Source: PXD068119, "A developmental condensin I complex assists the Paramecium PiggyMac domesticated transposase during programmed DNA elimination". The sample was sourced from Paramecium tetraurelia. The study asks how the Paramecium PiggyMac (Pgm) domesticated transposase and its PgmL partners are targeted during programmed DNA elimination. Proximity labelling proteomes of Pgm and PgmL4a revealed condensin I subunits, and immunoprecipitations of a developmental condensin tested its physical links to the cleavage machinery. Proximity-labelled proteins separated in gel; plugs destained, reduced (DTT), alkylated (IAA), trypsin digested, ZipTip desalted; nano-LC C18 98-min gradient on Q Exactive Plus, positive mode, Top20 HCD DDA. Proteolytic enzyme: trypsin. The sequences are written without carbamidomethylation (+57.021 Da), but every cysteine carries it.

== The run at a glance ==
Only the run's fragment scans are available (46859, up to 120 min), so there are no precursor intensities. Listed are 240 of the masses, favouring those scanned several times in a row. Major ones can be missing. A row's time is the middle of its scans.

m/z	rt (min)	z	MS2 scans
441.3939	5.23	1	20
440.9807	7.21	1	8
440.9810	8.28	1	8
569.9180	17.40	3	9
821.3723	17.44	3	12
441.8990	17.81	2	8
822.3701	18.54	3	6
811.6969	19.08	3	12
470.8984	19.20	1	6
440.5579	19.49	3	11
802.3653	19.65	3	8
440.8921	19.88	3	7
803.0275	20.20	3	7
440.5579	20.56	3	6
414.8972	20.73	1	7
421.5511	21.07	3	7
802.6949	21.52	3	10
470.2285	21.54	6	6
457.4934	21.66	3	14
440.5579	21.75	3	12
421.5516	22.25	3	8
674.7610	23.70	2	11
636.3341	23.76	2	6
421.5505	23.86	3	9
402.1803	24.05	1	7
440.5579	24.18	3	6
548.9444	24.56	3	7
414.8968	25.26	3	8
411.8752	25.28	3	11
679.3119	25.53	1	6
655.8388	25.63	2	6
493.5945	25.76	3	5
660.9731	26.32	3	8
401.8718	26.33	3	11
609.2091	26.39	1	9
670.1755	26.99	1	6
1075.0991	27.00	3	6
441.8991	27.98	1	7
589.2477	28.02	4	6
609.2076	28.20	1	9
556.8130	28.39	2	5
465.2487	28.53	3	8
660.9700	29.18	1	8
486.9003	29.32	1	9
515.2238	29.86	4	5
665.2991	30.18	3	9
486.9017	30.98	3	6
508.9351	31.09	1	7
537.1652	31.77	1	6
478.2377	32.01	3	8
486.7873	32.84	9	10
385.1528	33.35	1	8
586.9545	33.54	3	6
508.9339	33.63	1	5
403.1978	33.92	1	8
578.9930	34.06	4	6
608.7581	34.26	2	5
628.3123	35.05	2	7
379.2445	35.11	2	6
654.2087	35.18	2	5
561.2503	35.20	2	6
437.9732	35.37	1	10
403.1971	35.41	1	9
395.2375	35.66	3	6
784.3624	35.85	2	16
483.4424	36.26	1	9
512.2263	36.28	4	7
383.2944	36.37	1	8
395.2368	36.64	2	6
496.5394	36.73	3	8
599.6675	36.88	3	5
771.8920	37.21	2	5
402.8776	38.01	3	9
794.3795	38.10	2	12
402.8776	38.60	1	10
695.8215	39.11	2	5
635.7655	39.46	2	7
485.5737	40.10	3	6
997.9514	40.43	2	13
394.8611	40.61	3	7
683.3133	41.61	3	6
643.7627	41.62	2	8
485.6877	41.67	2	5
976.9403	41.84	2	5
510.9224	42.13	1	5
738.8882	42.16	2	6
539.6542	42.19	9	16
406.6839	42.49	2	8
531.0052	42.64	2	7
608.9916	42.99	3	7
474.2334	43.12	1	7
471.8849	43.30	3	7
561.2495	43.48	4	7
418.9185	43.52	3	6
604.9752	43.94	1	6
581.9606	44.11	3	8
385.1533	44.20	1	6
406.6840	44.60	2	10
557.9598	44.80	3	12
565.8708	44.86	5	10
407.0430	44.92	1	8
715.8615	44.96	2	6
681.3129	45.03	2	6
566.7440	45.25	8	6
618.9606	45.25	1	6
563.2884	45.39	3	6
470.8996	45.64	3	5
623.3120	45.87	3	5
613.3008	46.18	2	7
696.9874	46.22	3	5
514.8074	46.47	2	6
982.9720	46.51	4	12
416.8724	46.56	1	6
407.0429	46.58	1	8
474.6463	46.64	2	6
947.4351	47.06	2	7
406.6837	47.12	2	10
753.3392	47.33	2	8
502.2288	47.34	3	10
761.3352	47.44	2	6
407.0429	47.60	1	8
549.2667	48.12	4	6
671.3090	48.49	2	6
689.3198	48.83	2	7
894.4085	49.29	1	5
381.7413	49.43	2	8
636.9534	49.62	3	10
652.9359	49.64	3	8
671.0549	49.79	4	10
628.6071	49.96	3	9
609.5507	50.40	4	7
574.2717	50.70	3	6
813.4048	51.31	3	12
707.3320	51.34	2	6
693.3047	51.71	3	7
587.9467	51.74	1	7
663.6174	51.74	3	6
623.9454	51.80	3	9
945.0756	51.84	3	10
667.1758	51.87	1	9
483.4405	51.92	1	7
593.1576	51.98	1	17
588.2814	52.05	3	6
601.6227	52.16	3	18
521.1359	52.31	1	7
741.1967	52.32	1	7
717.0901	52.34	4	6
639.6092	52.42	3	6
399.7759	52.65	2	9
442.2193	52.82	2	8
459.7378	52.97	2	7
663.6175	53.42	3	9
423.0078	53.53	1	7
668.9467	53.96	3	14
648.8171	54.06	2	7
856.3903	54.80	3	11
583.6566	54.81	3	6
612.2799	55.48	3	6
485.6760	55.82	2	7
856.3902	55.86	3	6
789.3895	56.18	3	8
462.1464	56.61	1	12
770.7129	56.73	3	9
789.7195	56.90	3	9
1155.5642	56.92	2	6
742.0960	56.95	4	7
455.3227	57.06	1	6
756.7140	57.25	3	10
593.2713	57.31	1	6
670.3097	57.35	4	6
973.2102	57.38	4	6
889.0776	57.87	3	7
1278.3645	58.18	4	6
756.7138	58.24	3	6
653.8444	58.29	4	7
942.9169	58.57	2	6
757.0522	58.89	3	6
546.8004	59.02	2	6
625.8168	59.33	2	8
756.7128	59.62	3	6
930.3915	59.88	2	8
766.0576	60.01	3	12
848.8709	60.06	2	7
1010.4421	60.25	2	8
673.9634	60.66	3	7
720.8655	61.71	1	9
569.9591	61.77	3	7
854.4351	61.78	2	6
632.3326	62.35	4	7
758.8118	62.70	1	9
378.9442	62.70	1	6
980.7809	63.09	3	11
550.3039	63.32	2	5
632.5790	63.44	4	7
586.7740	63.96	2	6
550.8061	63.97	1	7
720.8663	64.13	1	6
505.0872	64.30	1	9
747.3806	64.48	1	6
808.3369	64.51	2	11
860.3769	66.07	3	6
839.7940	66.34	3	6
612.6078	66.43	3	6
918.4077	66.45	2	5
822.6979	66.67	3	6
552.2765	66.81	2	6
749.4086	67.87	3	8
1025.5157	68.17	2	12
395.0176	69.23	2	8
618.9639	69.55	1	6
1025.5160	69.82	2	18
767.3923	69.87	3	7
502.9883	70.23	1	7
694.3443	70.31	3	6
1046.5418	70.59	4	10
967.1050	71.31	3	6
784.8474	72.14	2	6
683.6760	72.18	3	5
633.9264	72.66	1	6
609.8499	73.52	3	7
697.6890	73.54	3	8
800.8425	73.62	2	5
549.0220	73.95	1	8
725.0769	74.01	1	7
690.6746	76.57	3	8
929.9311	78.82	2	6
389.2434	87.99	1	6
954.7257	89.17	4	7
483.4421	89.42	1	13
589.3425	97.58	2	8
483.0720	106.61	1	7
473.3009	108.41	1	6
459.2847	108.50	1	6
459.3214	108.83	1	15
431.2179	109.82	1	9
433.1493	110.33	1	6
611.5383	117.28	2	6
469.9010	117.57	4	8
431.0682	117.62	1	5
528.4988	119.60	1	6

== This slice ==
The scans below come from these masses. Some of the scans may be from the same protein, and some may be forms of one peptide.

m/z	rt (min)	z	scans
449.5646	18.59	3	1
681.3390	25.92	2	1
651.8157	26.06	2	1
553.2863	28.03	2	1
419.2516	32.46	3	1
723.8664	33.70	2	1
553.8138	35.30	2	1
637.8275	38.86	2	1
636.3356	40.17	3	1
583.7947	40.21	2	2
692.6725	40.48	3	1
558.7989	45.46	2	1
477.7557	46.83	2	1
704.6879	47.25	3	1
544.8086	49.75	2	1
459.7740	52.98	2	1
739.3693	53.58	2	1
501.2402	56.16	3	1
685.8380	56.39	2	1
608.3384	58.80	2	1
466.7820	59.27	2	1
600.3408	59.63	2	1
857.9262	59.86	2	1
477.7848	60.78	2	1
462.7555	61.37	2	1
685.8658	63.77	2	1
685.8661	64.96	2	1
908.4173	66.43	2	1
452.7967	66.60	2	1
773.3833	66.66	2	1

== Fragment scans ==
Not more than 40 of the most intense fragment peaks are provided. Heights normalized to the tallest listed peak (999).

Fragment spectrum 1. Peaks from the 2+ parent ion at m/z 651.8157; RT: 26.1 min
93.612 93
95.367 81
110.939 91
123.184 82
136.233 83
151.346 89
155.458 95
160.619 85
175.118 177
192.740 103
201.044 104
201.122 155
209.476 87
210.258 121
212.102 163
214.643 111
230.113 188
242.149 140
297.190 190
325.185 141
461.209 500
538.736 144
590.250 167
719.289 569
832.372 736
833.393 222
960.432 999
Ion assignments: 175.12 (y1), 461.21 (y4), 590.25 (y5), 719.29 (y6), 832.37 (y7), 960.43 (y8), 230.11 (b3), 212.10 (b3-H2O), 325.19 (b4-H2O), 242.15 (internal IQ)
Ranked matches:
#1 AGTIQIEEGNDR, 0.99
From: C2H2-type domain-containing protein (GSPATT00009373001, A0CQF8)

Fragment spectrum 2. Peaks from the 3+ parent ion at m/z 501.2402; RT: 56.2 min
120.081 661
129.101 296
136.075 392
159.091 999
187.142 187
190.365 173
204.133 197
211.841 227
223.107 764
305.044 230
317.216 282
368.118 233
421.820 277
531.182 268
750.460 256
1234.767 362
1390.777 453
Ion assignments: 204.13 (y2), 317.22 (y3), 368.12 (b3), 531.18 (b4), 129.10 (y1-H2O), 136.08 (immonium Y), 159.09 (immonium W)
Ranked matches:
#1 DDHYPSWNGIIGK, 0.90
From: Uncharacterized protein (GSPATT00037540001, A0CE87)

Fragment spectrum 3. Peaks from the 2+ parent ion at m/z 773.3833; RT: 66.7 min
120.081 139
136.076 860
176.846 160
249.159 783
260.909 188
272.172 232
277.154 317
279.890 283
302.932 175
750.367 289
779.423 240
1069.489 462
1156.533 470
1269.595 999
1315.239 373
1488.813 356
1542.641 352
Ion assignments: 272.17 (y2), 750.37 (y6), 1069.49 (y9), 1156.53 (y10), 1269.60 (y11), 277.15 (b2), 249.16 (a2), 120.08 (immonium F), 136.08 (immonium Y)
Ranked matches:
#1 IYLSGFDESYVPR, 0.90
From: RCC1-like domain-containing protein (GSPATT00004347001, A0BCI6)

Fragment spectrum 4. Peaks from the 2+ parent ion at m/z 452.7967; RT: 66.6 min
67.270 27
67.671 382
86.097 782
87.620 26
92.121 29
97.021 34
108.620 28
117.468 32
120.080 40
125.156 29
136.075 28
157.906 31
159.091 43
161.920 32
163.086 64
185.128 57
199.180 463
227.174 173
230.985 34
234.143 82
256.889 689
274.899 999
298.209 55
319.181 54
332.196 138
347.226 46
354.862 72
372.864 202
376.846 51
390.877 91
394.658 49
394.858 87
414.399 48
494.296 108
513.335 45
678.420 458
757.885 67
Ion assignments: 234.14 (y2), 347.23 (y3), 494.30 (y4), 678.42 (y6), 227.17 (b2), 298.21 (b3), 199.18 (a2), 332.20 (internal AIF), 86.10 (immonium L/I), 120.08 (immonium F)
Ranked matches:
#1 LLAIFLSK, 0.95
From: Uncharacterized protein (GSPATT00037540001, A0CE87)

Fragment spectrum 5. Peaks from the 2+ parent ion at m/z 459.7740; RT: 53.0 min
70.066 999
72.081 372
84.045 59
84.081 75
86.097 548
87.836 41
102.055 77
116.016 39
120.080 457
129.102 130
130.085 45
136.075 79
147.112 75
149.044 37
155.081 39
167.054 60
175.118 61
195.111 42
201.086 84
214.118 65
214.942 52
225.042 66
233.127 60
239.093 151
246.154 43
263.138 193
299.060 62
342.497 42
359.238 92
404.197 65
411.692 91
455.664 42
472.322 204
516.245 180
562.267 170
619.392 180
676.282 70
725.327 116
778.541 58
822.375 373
Ion assignments: 175.12 (y1), 246.15 (y2), 359.24 (y3), 472.32 (y4), 619.39 (y5), 201.09 (b2), 102.06 (a1), 72.08 (immonium V), 84.05 (immonium E-H2O), 86.10 (immonium L/I), 120.08 (immonium F)
Ranked matches:
#1 EAVFLIAR, 0.99
From: a variant or close relative of Choline transporter-like protein (GSPATT00019206001, A0DPQ7)

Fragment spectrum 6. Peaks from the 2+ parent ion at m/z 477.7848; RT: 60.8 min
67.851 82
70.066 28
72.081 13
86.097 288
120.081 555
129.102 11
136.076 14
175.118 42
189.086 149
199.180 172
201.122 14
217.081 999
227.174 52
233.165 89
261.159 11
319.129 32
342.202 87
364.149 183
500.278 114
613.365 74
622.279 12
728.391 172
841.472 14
Ion assignments: 175.12 (y1), 500.28 (y4), 613.37 (y5), 728.39 (y6), 841.47 (y7), 227.17 (b2), 342.20 (b3), 199.18 (a2), 70.07 (immonium P), 86.10 (immonium L/I)
Ranked matches:
#1 LLDLPLDR, 0.99
From: acetyl-CoA C-acetyltransferase (GSPATT00026070001, A0EEK7)

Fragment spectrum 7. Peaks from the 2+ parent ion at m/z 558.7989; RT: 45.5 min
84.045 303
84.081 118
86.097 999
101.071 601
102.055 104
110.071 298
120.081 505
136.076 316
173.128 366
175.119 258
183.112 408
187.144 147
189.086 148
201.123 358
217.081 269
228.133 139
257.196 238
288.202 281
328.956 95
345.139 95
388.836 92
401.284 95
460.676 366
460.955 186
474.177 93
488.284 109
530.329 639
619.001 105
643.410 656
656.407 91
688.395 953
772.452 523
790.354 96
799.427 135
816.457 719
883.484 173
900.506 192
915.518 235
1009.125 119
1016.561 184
Ion assignments: 175.12 (y1), 288.20 (y2), 401.28 (y3), 530.33 (y4), 643.41 (y5), 772.45 (y6), 900.51 (y7), 217.08 (b2), 345.14 (b3), 474.18 (b4), 883.48 (y7-NH3), 189.09 (a2), 84.05 (immonium E-H2O), 86.10 (immonium L/I), 101.07 (immonium Q), 102.06 (immonium E)
Ranked matches:
#1 TDQEIEILR, 0.99
From: Xaa-Pro dipeptidase (GSPATT00009691001, A0CRF9)

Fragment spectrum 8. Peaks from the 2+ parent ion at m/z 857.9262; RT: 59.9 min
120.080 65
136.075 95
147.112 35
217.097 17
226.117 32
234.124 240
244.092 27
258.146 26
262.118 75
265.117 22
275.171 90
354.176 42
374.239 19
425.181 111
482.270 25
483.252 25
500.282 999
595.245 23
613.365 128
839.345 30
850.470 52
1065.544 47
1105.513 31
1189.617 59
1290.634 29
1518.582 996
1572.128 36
Ion assignments: 147.11 (y1), 275.17 (y2), 500.28 (y4), 613.37 (y5), 1189.62 (y10), 262.12 (b2), 425.18 (b3), 258.15 (y2-NH3), 482.27 (y4-H2O), 483.25 (y4-NH3), 595.25 (b5-H2O), 234.12 (a2), 226.12 (internal PQ), 244.09 (internal NE), 265.12 (internal YT), 354.18 (internal PQQ), 120.08 (immonium F), 136.08 (immonium Y)
Ranked matches:
#1 NFYTSNEFVIPQQK, 0.99
From: RCC1-like domain-containing protein (GSPATT00004347001, A0BCI6)

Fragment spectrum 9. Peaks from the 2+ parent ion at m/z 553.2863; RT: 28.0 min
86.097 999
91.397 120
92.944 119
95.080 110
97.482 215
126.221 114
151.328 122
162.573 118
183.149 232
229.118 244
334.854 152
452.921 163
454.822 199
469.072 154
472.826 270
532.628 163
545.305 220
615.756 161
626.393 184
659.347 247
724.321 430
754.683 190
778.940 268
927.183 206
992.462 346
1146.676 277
Ion assignments: 545.31 (y5), 659.35 (y6), 992.46 (y9), 229.12 (b2), 86.10 (immonium L/I)
Ranked matches:
#1 IDAFNGNVQK, 0.90
From: a variant or close relative of RCC1-like domain-containing protein (GSPATT00004347001, A0BCI6)

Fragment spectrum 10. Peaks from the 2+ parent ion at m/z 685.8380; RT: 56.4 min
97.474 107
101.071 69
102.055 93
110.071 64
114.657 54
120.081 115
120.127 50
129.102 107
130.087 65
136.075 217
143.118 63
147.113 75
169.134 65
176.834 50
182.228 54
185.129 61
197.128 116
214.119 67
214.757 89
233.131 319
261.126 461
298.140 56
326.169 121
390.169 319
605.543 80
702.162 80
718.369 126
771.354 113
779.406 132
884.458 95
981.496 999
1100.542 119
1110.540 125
Ion assignments: 147.11 (y1), 771.35 (y7), 884.46 (y8), 981.50 (y9), 1110.54 (y10), 261.13 (b2), 390.17 (b3), 129.10 (y1-H2O), 130.09 (y1-NH3), 197.13 (b2-CH4SO), 326.17 (b3-CH4SO), 233.13 (a2), 102.06 (immonium E), 120.08 (immonium F), 136.08 (immonium Y)
Ranked matches:
#1 M(+15.99)LEPLGEGAYFK, 0.90
From: Chromosome undetermined scaffold_1, whole genome shotgun sequence (GSPATT00000358001, Q6BG54)

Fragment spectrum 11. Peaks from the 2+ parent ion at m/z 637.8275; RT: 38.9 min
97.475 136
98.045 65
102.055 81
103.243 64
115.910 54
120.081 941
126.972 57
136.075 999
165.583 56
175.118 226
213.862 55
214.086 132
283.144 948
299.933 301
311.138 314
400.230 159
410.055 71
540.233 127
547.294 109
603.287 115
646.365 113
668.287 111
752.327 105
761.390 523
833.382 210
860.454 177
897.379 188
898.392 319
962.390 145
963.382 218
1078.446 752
Ion assignments: 175.12 (y1), 400.23 (y3), 547.29 (y4), 646.37 (y5), 761.39 (y6), 860.45 (y7), 120.08 (immonium F)
Ranked matches:
#1 QGTQVDVFPQR, 0.99
From: Chromosome undetermined scaffold_1, whole genome shotgun sequence (GSPATT00000358001, Q6BG54)

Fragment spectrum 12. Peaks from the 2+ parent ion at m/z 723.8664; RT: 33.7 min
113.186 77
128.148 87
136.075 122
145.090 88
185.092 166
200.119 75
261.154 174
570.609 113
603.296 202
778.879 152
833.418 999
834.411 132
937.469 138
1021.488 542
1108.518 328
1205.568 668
Ion assignments: 261.15 (y2), 833.42 (y7), 1021.49 (y9), 1108.52 (y10), 1205.57 (y11), 603.30 (y11²⁺), 185.09 (internal PS)
Ranked matches:
#1 AGLPSSTPCTTINK, 0.90
From: acetyl-CoA C-acetyltransferase (GSPATT00026070001, A0EEK7)

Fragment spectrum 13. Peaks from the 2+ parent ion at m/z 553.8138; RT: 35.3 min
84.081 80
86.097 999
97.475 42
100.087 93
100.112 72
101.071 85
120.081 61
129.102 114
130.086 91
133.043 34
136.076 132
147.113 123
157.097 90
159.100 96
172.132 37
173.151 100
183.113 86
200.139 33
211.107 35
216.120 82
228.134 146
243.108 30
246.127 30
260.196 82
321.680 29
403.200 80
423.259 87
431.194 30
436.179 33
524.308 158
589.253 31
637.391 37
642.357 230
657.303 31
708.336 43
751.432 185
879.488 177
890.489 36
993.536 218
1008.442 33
Ion assignments: 147.11 (y1), 260.20 (y2), 423.26 (y3), 524.31 (y4), 637.39 (y5), 751.43 (y6), 879.49 (y7), 993.54 (y8), 228.13 (b2), 129.10 (y1-H2O), 130.09 (y1-NH3), 211.11 (b2-NH3), 200.14 (a2), 243.11 (internal NQ), 84.08 (immonium K-NH3), 86.10 (immonium L/I), 101.07 (immonium Q), 136.08 (immonium Y)
Ranked matches:
#1 INQNITYLK, 0.99
From: Ribosomal protein eL8/eL30/eS12/Gadd45 domain-containing protein (GSPATT00006003001, A0C033)

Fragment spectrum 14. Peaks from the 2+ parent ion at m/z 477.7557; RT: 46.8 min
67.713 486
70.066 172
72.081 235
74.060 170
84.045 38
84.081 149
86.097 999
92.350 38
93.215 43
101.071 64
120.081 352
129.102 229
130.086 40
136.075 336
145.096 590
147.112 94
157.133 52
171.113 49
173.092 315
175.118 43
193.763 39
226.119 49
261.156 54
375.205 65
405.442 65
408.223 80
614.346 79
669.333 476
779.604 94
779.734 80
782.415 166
Ion assignments: 147.11 (y1), 261.16 (y2), 408.22 (y3), 669.33 (y5), 782.42 (y6), 173.09 (b2), 129.10 (y1-H2O), 130.09 (y1-NH3), 74.06 (a1), 145.10 (a2), 84.08 (immonium K-NH3), 86.10 (immonium L/I), 120.08 (immonium F)
Ranked matches:
#1 TAIFNFNK, 0.99
From: Uncharacterized protein (GSPATT00023059001, A0E3L9)

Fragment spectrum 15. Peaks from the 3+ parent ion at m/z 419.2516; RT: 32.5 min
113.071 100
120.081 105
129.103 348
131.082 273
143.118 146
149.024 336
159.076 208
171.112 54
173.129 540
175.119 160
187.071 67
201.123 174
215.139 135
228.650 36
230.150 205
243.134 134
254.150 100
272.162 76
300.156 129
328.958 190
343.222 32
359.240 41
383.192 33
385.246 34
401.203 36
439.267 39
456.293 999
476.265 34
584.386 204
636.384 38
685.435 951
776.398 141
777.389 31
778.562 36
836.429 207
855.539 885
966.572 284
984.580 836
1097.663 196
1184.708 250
Ion assignments: 175.12 (y1), 359.24 (y3), 456.29 (y4), 228.65 (y4²⁺), 584.39 (y5), 685.44 (y6), 343.22 (y6²⁺), 855.54 (y8), 984.58 (y9), 1097.66 (y10), 1184.71 (y11), 159.08 (b2), 272.16 (b3), 401.20 (b4), 439.27 (y4-NH3), 966.57 (y9-H2O), 254.15 (b3-H2O), 383.19 (b4-H2O), 476.27 (b10-NH3²⁺), 131.08 (a2), 143.12 (internal GI-CO), 171.11 (internal GI), 173.13 (internal SI-CO), 187.07 (internal EG), 201.12 (internal SI), 215.14 (internal IT), 230.15 (internal TK), 243.13 (internal IE), 300.16 (internal IEG)
Ranked matches:
#1 ASIEGITKPAIR, 0.99
From: Histone H4 (GSPATT00001397001, A0BIZ4)

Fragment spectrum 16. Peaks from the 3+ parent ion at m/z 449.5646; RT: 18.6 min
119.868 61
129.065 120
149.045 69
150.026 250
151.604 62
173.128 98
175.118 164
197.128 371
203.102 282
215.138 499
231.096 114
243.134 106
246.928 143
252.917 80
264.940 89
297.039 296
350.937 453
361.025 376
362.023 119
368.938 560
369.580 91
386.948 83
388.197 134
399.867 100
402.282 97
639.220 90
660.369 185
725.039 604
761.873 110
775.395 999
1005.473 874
Ion assignments: 175.12 (y1), 402.28 (y3), 660.37 (y5), 775.40 (y6), 388.20 (y6²⁺), 1005.47 (y8), 243.13 (b2), 215.14 (a2)
Ranked matches:
#1 EIVTEDEEVKR, 0.99
From: a variant or close relative of acetyl-CoA C-acetyltransferase (GSPATT00026070001, A0EEK7)

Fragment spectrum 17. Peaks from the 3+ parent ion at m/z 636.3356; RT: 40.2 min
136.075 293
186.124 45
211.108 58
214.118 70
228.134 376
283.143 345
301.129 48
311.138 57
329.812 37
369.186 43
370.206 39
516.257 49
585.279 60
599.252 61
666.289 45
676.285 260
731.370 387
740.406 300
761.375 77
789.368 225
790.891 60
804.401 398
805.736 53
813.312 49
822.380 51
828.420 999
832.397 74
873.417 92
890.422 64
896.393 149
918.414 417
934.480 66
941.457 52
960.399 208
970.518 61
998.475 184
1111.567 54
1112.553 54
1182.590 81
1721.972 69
Ion assignments: 804.40 (y8), 941.46 (y9), 998.48 (y10), 1111.57 (y11), 1182.59 (y12), 790.89 (y17²⁺), 228.13 (b2), 740.41 (y8-CH4SO), 934.48 (y10-CH4SO), 211.11 (b2-NH3)
Ranked matches:
#1 INVNGGAVALGHPIGM(+15.99)SGAR, 0.90
From: acetyl-CoA C-acetyltransferase (GSPATT00026070001, A0EEK7)

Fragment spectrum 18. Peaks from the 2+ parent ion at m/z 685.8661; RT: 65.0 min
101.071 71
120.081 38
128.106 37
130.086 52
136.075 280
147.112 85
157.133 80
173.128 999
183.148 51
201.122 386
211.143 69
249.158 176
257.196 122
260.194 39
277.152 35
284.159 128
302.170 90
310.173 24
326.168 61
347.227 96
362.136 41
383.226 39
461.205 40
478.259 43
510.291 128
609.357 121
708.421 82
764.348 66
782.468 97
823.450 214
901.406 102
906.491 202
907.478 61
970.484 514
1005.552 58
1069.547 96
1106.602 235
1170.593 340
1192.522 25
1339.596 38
Ion assignments: 147.11 (y1), 260.19 (y2), 347.23 (y3), 510.29 (y4), 609.36 (y5), 708.42 (y6), 823.45 (y7), 970.48 (y8), 1069.55 (y9), 1170.59 (y10), 201.12 (b2), 302.17 (b3), 130.09 (y1-NH3), 906.49 (y8-CH4SO), 1005.55 (y9-CH4SO), 1106.60 (y10-CH4SO), 284.16 (b3-H2O), 383.23 (b4-H2O), 173.13 (a2), 362.14 (internal VM(+15.99)D), 461.21 (internal VM(+15.99)DV), 136.08 (immonium Y)
Ranked matches:
#1 TVTVM(+15.99)DVVYSLK, 0.99
From: Histone H4 (GSPATT00001397001, A0BIZ4)

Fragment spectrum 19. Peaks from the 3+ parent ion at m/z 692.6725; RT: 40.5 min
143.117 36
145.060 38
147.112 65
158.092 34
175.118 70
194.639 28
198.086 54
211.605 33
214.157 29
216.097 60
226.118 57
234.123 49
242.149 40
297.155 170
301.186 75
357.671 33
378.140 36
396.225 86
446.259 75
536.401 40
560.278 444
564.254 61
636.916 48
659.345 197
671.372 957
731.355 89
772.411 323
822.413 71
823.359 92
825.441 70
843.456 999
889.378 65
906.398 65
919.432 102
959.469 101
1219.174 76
Ion assignments: 147.11 (y1), 446.26 (y4), 671.37 (y6), 772.41 (y7), 843.46 (y8), 959.47 (y18²⁺), 216.10 (b3), 906.40 (b9), 825.44 (y8-H2O), 198.09 (b3-H2O), 889.38 (b9-NH3), 145.06 (internal SG), 226.12 (internal PQ), 297.16 (internal PQA), 396.23 (internal PQAV)
Ranked matches:
#1 ASGLGDNYQNNVATPQAVEK, 0.90
From: a variant or close relative of RCC1-like domain-containing protein (GSPATT00004347001, A0BCI6)

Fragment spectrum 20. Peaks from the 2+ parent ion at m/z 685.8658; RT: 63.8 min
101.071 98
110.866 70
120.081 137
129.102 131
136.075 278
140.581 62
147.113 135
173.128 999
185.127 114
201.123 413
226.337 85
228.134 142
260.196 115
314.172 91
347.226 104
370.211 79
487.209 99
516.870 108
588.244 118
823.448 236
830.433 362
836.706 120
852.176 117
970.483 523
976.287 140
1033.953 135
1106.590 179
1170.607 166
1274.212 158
Same precursor as scan 18. The peaks in common include scan 18's b2, y1, y2, y3, y7, y8 and y10.
Ion assignments: 147.11 (y1), 260.20 (y2), 347.23 (y3), 823.45 (y7), 970.48 (y8), 1170.61 (y10), 201.12 (b2), 129.10 (y1-H2O), 173.13 (a2), 314.17 (internal DVV), 136.08 (immonium Y)
Ranked matches:
#1 TVTVM(+15.99)DVVYSLK, 0.99
From: Histone H4 (GSPATT00001397001, A0BIZ4)

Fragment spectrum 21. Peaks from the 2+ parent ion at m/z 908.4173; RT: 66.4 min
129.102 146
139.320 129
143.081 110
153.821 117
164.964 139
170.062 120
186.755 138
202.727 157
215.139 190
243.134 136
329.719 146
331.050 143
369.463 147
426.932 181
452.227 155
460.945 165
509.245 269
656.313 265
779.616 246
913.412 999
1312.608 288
Ion assignments: 452.23 (y4), 509.25 (y5), 656.31 (y6), 913.41 (y8), 243.13 (b2), 215.14 (a2)
Ranked matches:
#1 ELFDNGNIEQFGGGYR, 0.90
From: RCC1-like domain-containing protein (GSPATT00004347001, A0BCI6)

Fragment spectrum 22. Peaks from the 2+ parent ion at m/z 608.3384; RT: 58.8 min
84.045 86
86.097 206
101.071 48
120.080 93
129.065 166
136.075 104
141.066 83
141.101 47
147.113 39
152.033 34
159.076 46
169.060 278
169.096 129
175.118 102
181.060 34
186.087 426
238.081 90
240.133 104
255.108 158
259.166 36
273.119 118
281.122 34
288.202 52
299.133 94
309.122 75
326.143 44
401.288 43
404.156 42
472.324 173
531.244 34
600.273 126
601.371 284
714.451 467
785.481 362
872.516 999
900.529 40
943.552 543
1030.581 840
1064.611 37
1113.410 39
Ion assignments: 175.12 (y1), 288.20 (y2), 401.29 (y3), 472.32 (y4), 601.37 (y5), 714.45 (y6), 785.48 (y7), 872.52 (y8), 943.55 (y9), 1030.58 (y10), 186.09 (b2), 273.12 (b3), 169.06 (b2-NH3), 255.11 (b3-H2O), 326.14 (b4-H2O), 141.07 (internal SA-H2O), 159.08 (internal SA), 84.05 (immonium E-H2O), 86.10 (immonium L/I), 101.07 (immonium Q)
Ranked matches:
#1 GQSASALEAILR, 0.99
From: 40S ribosomal protein S21 (GSPATT00016116001, A0C1X5)

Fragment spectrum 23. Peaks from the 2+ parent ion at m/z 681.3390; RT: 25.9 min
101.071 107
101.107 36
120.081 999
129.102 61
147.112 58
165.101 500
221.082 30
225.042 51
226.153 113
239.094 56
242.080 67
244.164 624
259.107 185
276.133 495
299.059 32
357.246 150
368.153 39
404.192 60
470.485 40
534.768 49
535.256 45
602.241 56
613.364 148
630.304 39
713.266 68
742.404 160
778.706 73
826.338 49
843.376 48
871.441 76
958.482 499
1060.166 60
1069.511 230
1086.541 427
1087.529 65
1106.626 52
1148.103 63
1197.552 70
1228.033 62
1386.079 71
Ion assignments: 147.11 (y1), 244.16 (y2), 357.25 (y3), 613.36 (y6), 742.40 (y7), 871.44 (y8), 958.48 (y9), 1086.54 (y10), 276.13 (b2), 404.19 (b3), 129.10 (y1-H2O), 226.15 (y2-H2O), 1069.51 (y10-NH3), 534.77 (y10-H2O²⁺), 535.26 (y10-NH3²⁺), 259.11 (b2-NH3), 1197.55 (b11-H2O), 101.07 (immonium Q), 101.11 (immonium K), 120.08 (immonium F)
Ranked matches:
#1 FQQSEEGQALPK, 0.99
From: TM2 domain-containing protein (GSPATT00023388001, A0E4J6)

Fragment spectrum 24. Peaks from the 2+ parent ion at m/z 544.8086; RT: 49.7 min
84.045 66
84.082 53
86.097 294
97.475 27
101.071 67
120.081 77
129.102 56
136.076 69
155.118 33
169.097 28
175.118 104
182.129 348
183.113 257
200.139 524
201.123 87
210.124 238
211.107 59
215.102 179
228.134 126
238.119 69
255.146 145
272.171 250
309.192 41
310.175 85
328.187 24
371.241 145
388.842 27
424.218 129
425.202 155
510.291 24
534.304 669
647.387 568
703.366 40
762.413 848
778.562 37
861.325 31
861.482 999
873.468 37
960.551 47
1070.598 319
Ion assignments: 175.12 (y1), 272.17 (y2), 371.24 (y3), 534.30 (y4), 647.39 (y5), 762.41 (y6), 861.48 (y7), 960.55 (y8), 228.13 (b2), 255.15 (y2-NH3), 210.12 (b2-H2O), 211.11 (b2-NH3), 309.19 (b3-H2O), 310.18 (b3-NH3), 424.22 (b4-H2O), 425.20 (b4-NH3), 101.07 (a1), 200.14 (a2), 215.10 (internal VD), 328.19 (internal VDI), 84.05 (immonium Q-NH3), 86.10 (immonium L/I), 136.08 (immonium Y)
Ranked matches:
#1 QVVDIYVPR, 0.99
From: 40S ribosomal protein S21 (GSPATT00016116001, A0C1X5)

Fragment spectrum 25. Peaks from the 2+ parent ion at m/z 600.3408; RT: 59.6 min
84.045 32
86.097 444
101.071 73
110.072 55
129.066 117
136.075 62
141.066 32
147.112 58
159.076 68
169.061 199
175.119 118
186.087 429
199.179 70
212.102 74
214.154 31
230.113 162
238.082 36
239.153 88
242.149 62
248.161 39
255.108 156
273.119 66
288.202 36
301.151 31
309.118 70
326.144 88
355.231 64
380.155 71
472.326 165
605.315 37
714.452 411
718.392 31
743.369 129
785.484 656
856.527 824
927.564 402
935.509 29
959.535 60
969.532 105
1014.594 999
Ion assignments: 175.12 (y1), 288.20 (y2), 472.33 (y4), 714.45 (y6), 785.48 (y7), 856.53 (y8), 927.56 (y9), 1014.59 (y10), 186.09 (b2), 273.12 (b3), 169.06 (b2-NH3), 255.11 (b3-H2O), 326.14 (b4-H2O), 141.07 (internal SA-H2O), 159.08 (internal SA), 212.10 (internal SAA-H2O), 230.11 (internal SAA), 301.15 (internal SAAA), 84.05 (immonium E-H2O), 86.10 (immonium L/I), 101.07 (immonium Q)
Ranked matches:
#1 GQSAAALEAILR, 0.99
From: a variant or close relative of 40S ribosomal protein S21 (GSPATT00016116001, A0C1X5)

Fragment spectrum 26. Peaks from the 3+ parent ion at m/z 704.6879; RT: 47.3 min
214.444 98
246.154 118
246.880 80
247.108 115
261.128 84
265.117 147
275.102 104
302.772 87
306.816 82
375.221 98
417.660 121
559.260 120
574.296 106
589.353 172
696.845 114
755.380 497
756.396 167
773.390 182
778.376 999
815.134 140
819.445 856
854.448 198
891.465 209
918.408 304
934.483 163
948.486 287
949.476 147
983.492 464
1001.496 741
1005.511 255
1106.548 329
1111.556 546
Ion assignments: 375.22 (y3), 589.35 (y5), 819.45 (y7), 948.49 (y8), 1111.56 (y9), 773.39 (b6), 1001.50 (b8), 983.49 (b16²⁺), 275.10 (b2-H2O), 559.26 (b4-H2O), 755.38 (b6-H2O), 854.45 (b7-H2O), 265.12 (a2)
Ranked matches:
#1 EYQRPVVEYETETIEVK, 0.90
From: EPI27 protein (EPI27, Q3SDF8)
Probably co-isolated: SSQTGGIGFLNDGR, 2+, precursor 704.84. Ions: 574.30 (y5), 778.38 (y7), 891.47 (y8), 1005.51 (y10), 1106.55 (y11)

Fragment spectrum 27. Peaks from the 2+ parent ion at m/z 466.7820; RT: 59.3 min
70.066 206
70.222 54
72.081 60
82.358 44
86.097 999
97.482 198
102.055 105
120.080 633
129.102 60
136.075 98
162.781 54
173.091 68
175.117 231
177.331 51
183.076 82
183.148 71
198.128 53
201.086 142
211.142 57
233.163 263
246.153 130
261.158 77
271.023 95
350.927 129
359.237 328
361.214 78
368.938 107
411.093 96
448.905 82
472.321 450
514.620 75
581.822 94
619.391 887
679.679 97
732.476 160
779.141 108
Ion assignments: 175.12 (y1), 246.15 (y2), 359.24 (y3), 472.32 (y4), 619.39 (y5), 732.48 (y6), 201.09 (b2), 183.08 (b2-H2O), 102.06 (a1), 173.09 (a2), 233.16 (internal IF-CO), 261.16 (internal IF), 86.10 (immonium L/I), 120.08 (immonium F)
Ranked matches:
#1 EAIFLIAR, 0.99
From: Choline transporter-like protein (GSPATT00019206001, A0DPQ7)

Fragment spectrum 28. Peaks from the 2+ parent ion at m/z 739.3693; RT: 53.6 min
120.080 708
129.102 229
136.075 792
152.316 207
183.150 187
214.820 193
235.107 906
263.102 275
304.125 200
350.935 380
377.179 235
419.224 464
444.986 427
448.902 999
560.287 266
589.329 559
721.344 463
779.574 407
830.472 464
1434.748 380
Ion assignments: 419.22 (y4), 589.33 (y6), 830.47 (y8), 263.10 (b2), 129.10 (y1-H2O), 235.11 (a2), 120.08 (immonium F)
Ranked matches:
#1 DFQEQLQGLNTGK, 0.90
From: Nucleoporin Nup54 alpha-helical domain-containing protein (GSPATT00035515001, A0C6G9)

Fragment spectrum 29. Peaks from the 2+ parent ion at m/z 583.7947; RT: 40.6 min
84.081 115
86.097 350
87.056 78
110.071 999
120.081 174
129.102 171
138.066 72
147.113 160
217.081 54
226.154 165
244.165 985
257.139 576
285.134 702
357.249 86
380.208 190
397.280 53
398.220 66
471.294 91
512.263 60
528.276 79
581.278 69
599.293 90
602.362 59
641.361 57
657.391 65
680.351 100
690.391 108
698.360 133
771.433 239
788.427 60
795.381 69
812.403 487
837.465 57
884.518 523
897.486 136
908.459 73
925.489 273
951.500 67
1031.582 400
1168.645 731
Ion assignments: 602.36 (y5), 217.08 (b2), 86.10 (immonium L/I), 87.06 (immonium N), 120.08 (immonium F)
Ranked matches:
#1 SENFSVQLSR, 0.60
#2 none of these, 0.40
From: Cytochrome c oxidase subunit 2 (COII, P08749), if the peptide is right

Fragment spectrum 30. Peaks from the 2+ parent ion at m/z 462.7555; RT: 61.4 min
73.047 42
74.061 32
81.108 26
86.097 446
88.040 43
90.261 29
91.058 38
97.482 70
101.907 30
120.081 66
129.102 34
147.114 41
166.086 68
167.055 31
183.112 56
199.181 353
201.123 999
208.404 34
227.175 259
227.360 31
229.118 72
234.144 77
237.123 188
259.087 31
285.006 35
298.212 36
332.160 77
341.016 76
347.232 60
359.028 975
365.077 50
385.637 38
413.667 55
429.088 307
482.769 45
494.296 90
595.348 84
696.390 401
Ion assignments: 147.11 (y1), 234.14 (y2), 347.23 (y3), 494.30 (y4), 595.35 (y5), 696.39 (y6), 229.12 (b2), 129.10 (y1-H2O), 88.04 (a1), 201.12 (a2), 74.06 (immonium T), 86.10 (immonium L/I), 120.08 (immonium F)
Ranked matches:
#1 DLTTFLSK, 0.99
From: Uncharacterized protein (GSPATT00037540001, A0CE87)

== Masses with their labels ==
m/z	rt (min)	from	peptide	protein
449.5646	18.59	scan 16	EIVTEDEEVKR	a variant or close relative of acetyl-CoA C-acetyltransferase (A0EEK7)
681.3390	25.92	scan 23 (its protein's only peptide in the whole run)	FQQSEEGQALPK	TM2 domain-containing protein (A0E4J6) (rests on one peptide)
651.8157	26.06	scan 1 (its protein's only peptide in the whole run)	AGTIQIEEGNDR	C2H2-type domain-containing protein (A0CQF8) (rests on one peptide)
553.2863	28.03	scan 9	IDAFNGNVQK	a variant or close relative of RCC1-like domain-containing protein (A0BCI6)
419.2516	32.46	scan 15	ASIEGITKPAIR	Histone H4 (A0BIZ4)
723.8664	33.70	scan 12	AGLPSSTPCTTINK	acetyl-CoA C-acetyltransferase (A0EEK7)
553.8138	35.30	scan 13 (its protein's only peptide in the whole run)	INQNITYLK	Ribosomal protein eL8/eL30/eS12/Gadd45 domain-containing protein (A0C033) (rests on one peptide)
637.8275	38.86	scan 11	QGTQVDVFPQR	Chromosome undetermined scaffold_1, whole genome shotgun sequence (Q6BG54)
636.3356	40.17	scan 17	INVNGGAVALGHPIGM(+15.99)SGAR	acetyl-CoA C-acetyltransferase (A0EEK7)
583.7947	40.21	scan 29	SENFSVQLSR (uncertain)	COII, if the peptide is right
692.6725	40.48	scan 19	ASGLGDNYQNNVATPQAVEK	a variant or close relative of RCC1-like domain-containing protein (A0BCI6)
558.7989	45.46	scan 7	TDQEIEILR	Xaa-Pro dipeptidase (A0CRF9)
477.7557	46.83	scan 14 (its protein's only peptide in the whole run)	TAIFNFNK	Uncharacterized protein (A0E3L9) (rests on one peptide)
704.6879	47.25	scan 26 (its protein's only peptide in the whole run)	EYQRPVVEYETETIEVK	EPI27 (rests on one peptide)
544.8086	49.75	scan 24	QVVDIYVPR	40S ribosomal protein S21 (A0C1X5)
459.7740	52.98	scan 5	EAVFLIAR	a variant or close relative of Choline transporter-like protein (A0DPQ7)
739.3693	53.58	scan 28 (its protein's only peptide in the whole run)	DFQEQLQGLNTGK	Nucleoporin Nup54 alpha-helical domain-containing protein (A0C6G9) (rests on one peptide)
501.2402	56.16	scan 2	DDHYPSWNGIIGK	Uncharacterized protein (A0CE87)
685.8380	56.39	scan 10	M(+15.99)LEPLGEGAYFK	Chromosome undetermined scaffold_1, whole genome shotgun sequence (Q6BG54)
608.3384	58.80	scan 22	GQSASALEAILR	40S ribosomal protein S21 (A0C1X5)
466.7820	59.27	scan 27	EAIFLIAR	Choline transporter-like protein (A0DPQ7)
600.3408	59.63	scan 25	GQSAAALEAILR	a variant or close relative of 40S ribosomal protein S21 (A0C1X5)
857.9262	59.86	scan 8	NFYTSNEFVIPQQK	RCC1-like domain-containing protein (A0BCI6)
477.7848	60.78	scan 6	LLDLPLDR	acetyl-CoA C-acetyltransferase (A0EEK7)
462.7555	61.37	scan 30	DLTTFLSK	Uncharacterized protein (A0CE87)
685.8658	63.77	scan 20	TVTVM(+15.99)DVVYSLK	Histone H4 (A0BIZ4)
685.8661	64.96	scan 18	TVTVM(+15.99)DVVYSLK	Histone H4 (A0BIZ4)
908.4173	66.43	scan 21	ELFDNGNIEQFGGGYR	RCC1-like domain-containing protein (A0BCI6)
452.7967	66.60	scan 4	LLAIFLSK	Uncharacterized protein (A0CE87)
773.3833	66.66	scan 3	IYLSGFDESYVPR	RCC1-like domain-containing protein (A0BCI6)

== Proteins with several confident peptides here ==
- Scans 2, 4 and 30: 3 peptides of Uncharacterized protein (GSPATT00037540001, A0CE87). These scans cover residues 684-696, 854-861 and 1061-1068 of its 1433 residues.
- Scans 3, 8, 9, 19 and 21: 5 peptides of RCC1-like domain-containing protein (GSPATT00004347001, A0BCI6) or of its close relatives.
- Scans 5 and 27: 2 peptides of Choline transporter-like protein (GSPATT00019206001, A0DPQ7) or of its close relatives.
- Scans 6, 12, 16 and 17: 4 peptides of acetyl-CoA C-acetyltransferase (GSPATT00026070001, A0EEK7) or of its close relatives.
- Scans 10 and 11: 2 peptides of Chromosome undetermined scaffold_1, whole genome shotgun sequence (GSPATT00000358001, Q6BG54). These scans cover residues 337-347 and 543-554 of its 735 residues.
- Scans 15, 18 and 20: 2 peptides of Histone H4 (GSPATT00001397001, A0BIZ4). These scans cover residues 24-35 and 80-91 of its 102 residues.
- Scans 22, 24 and 25: 3 peptides of 40S ribosomal protein S21 (GSPATT00016116001, A0C1X5) or of its close relatives.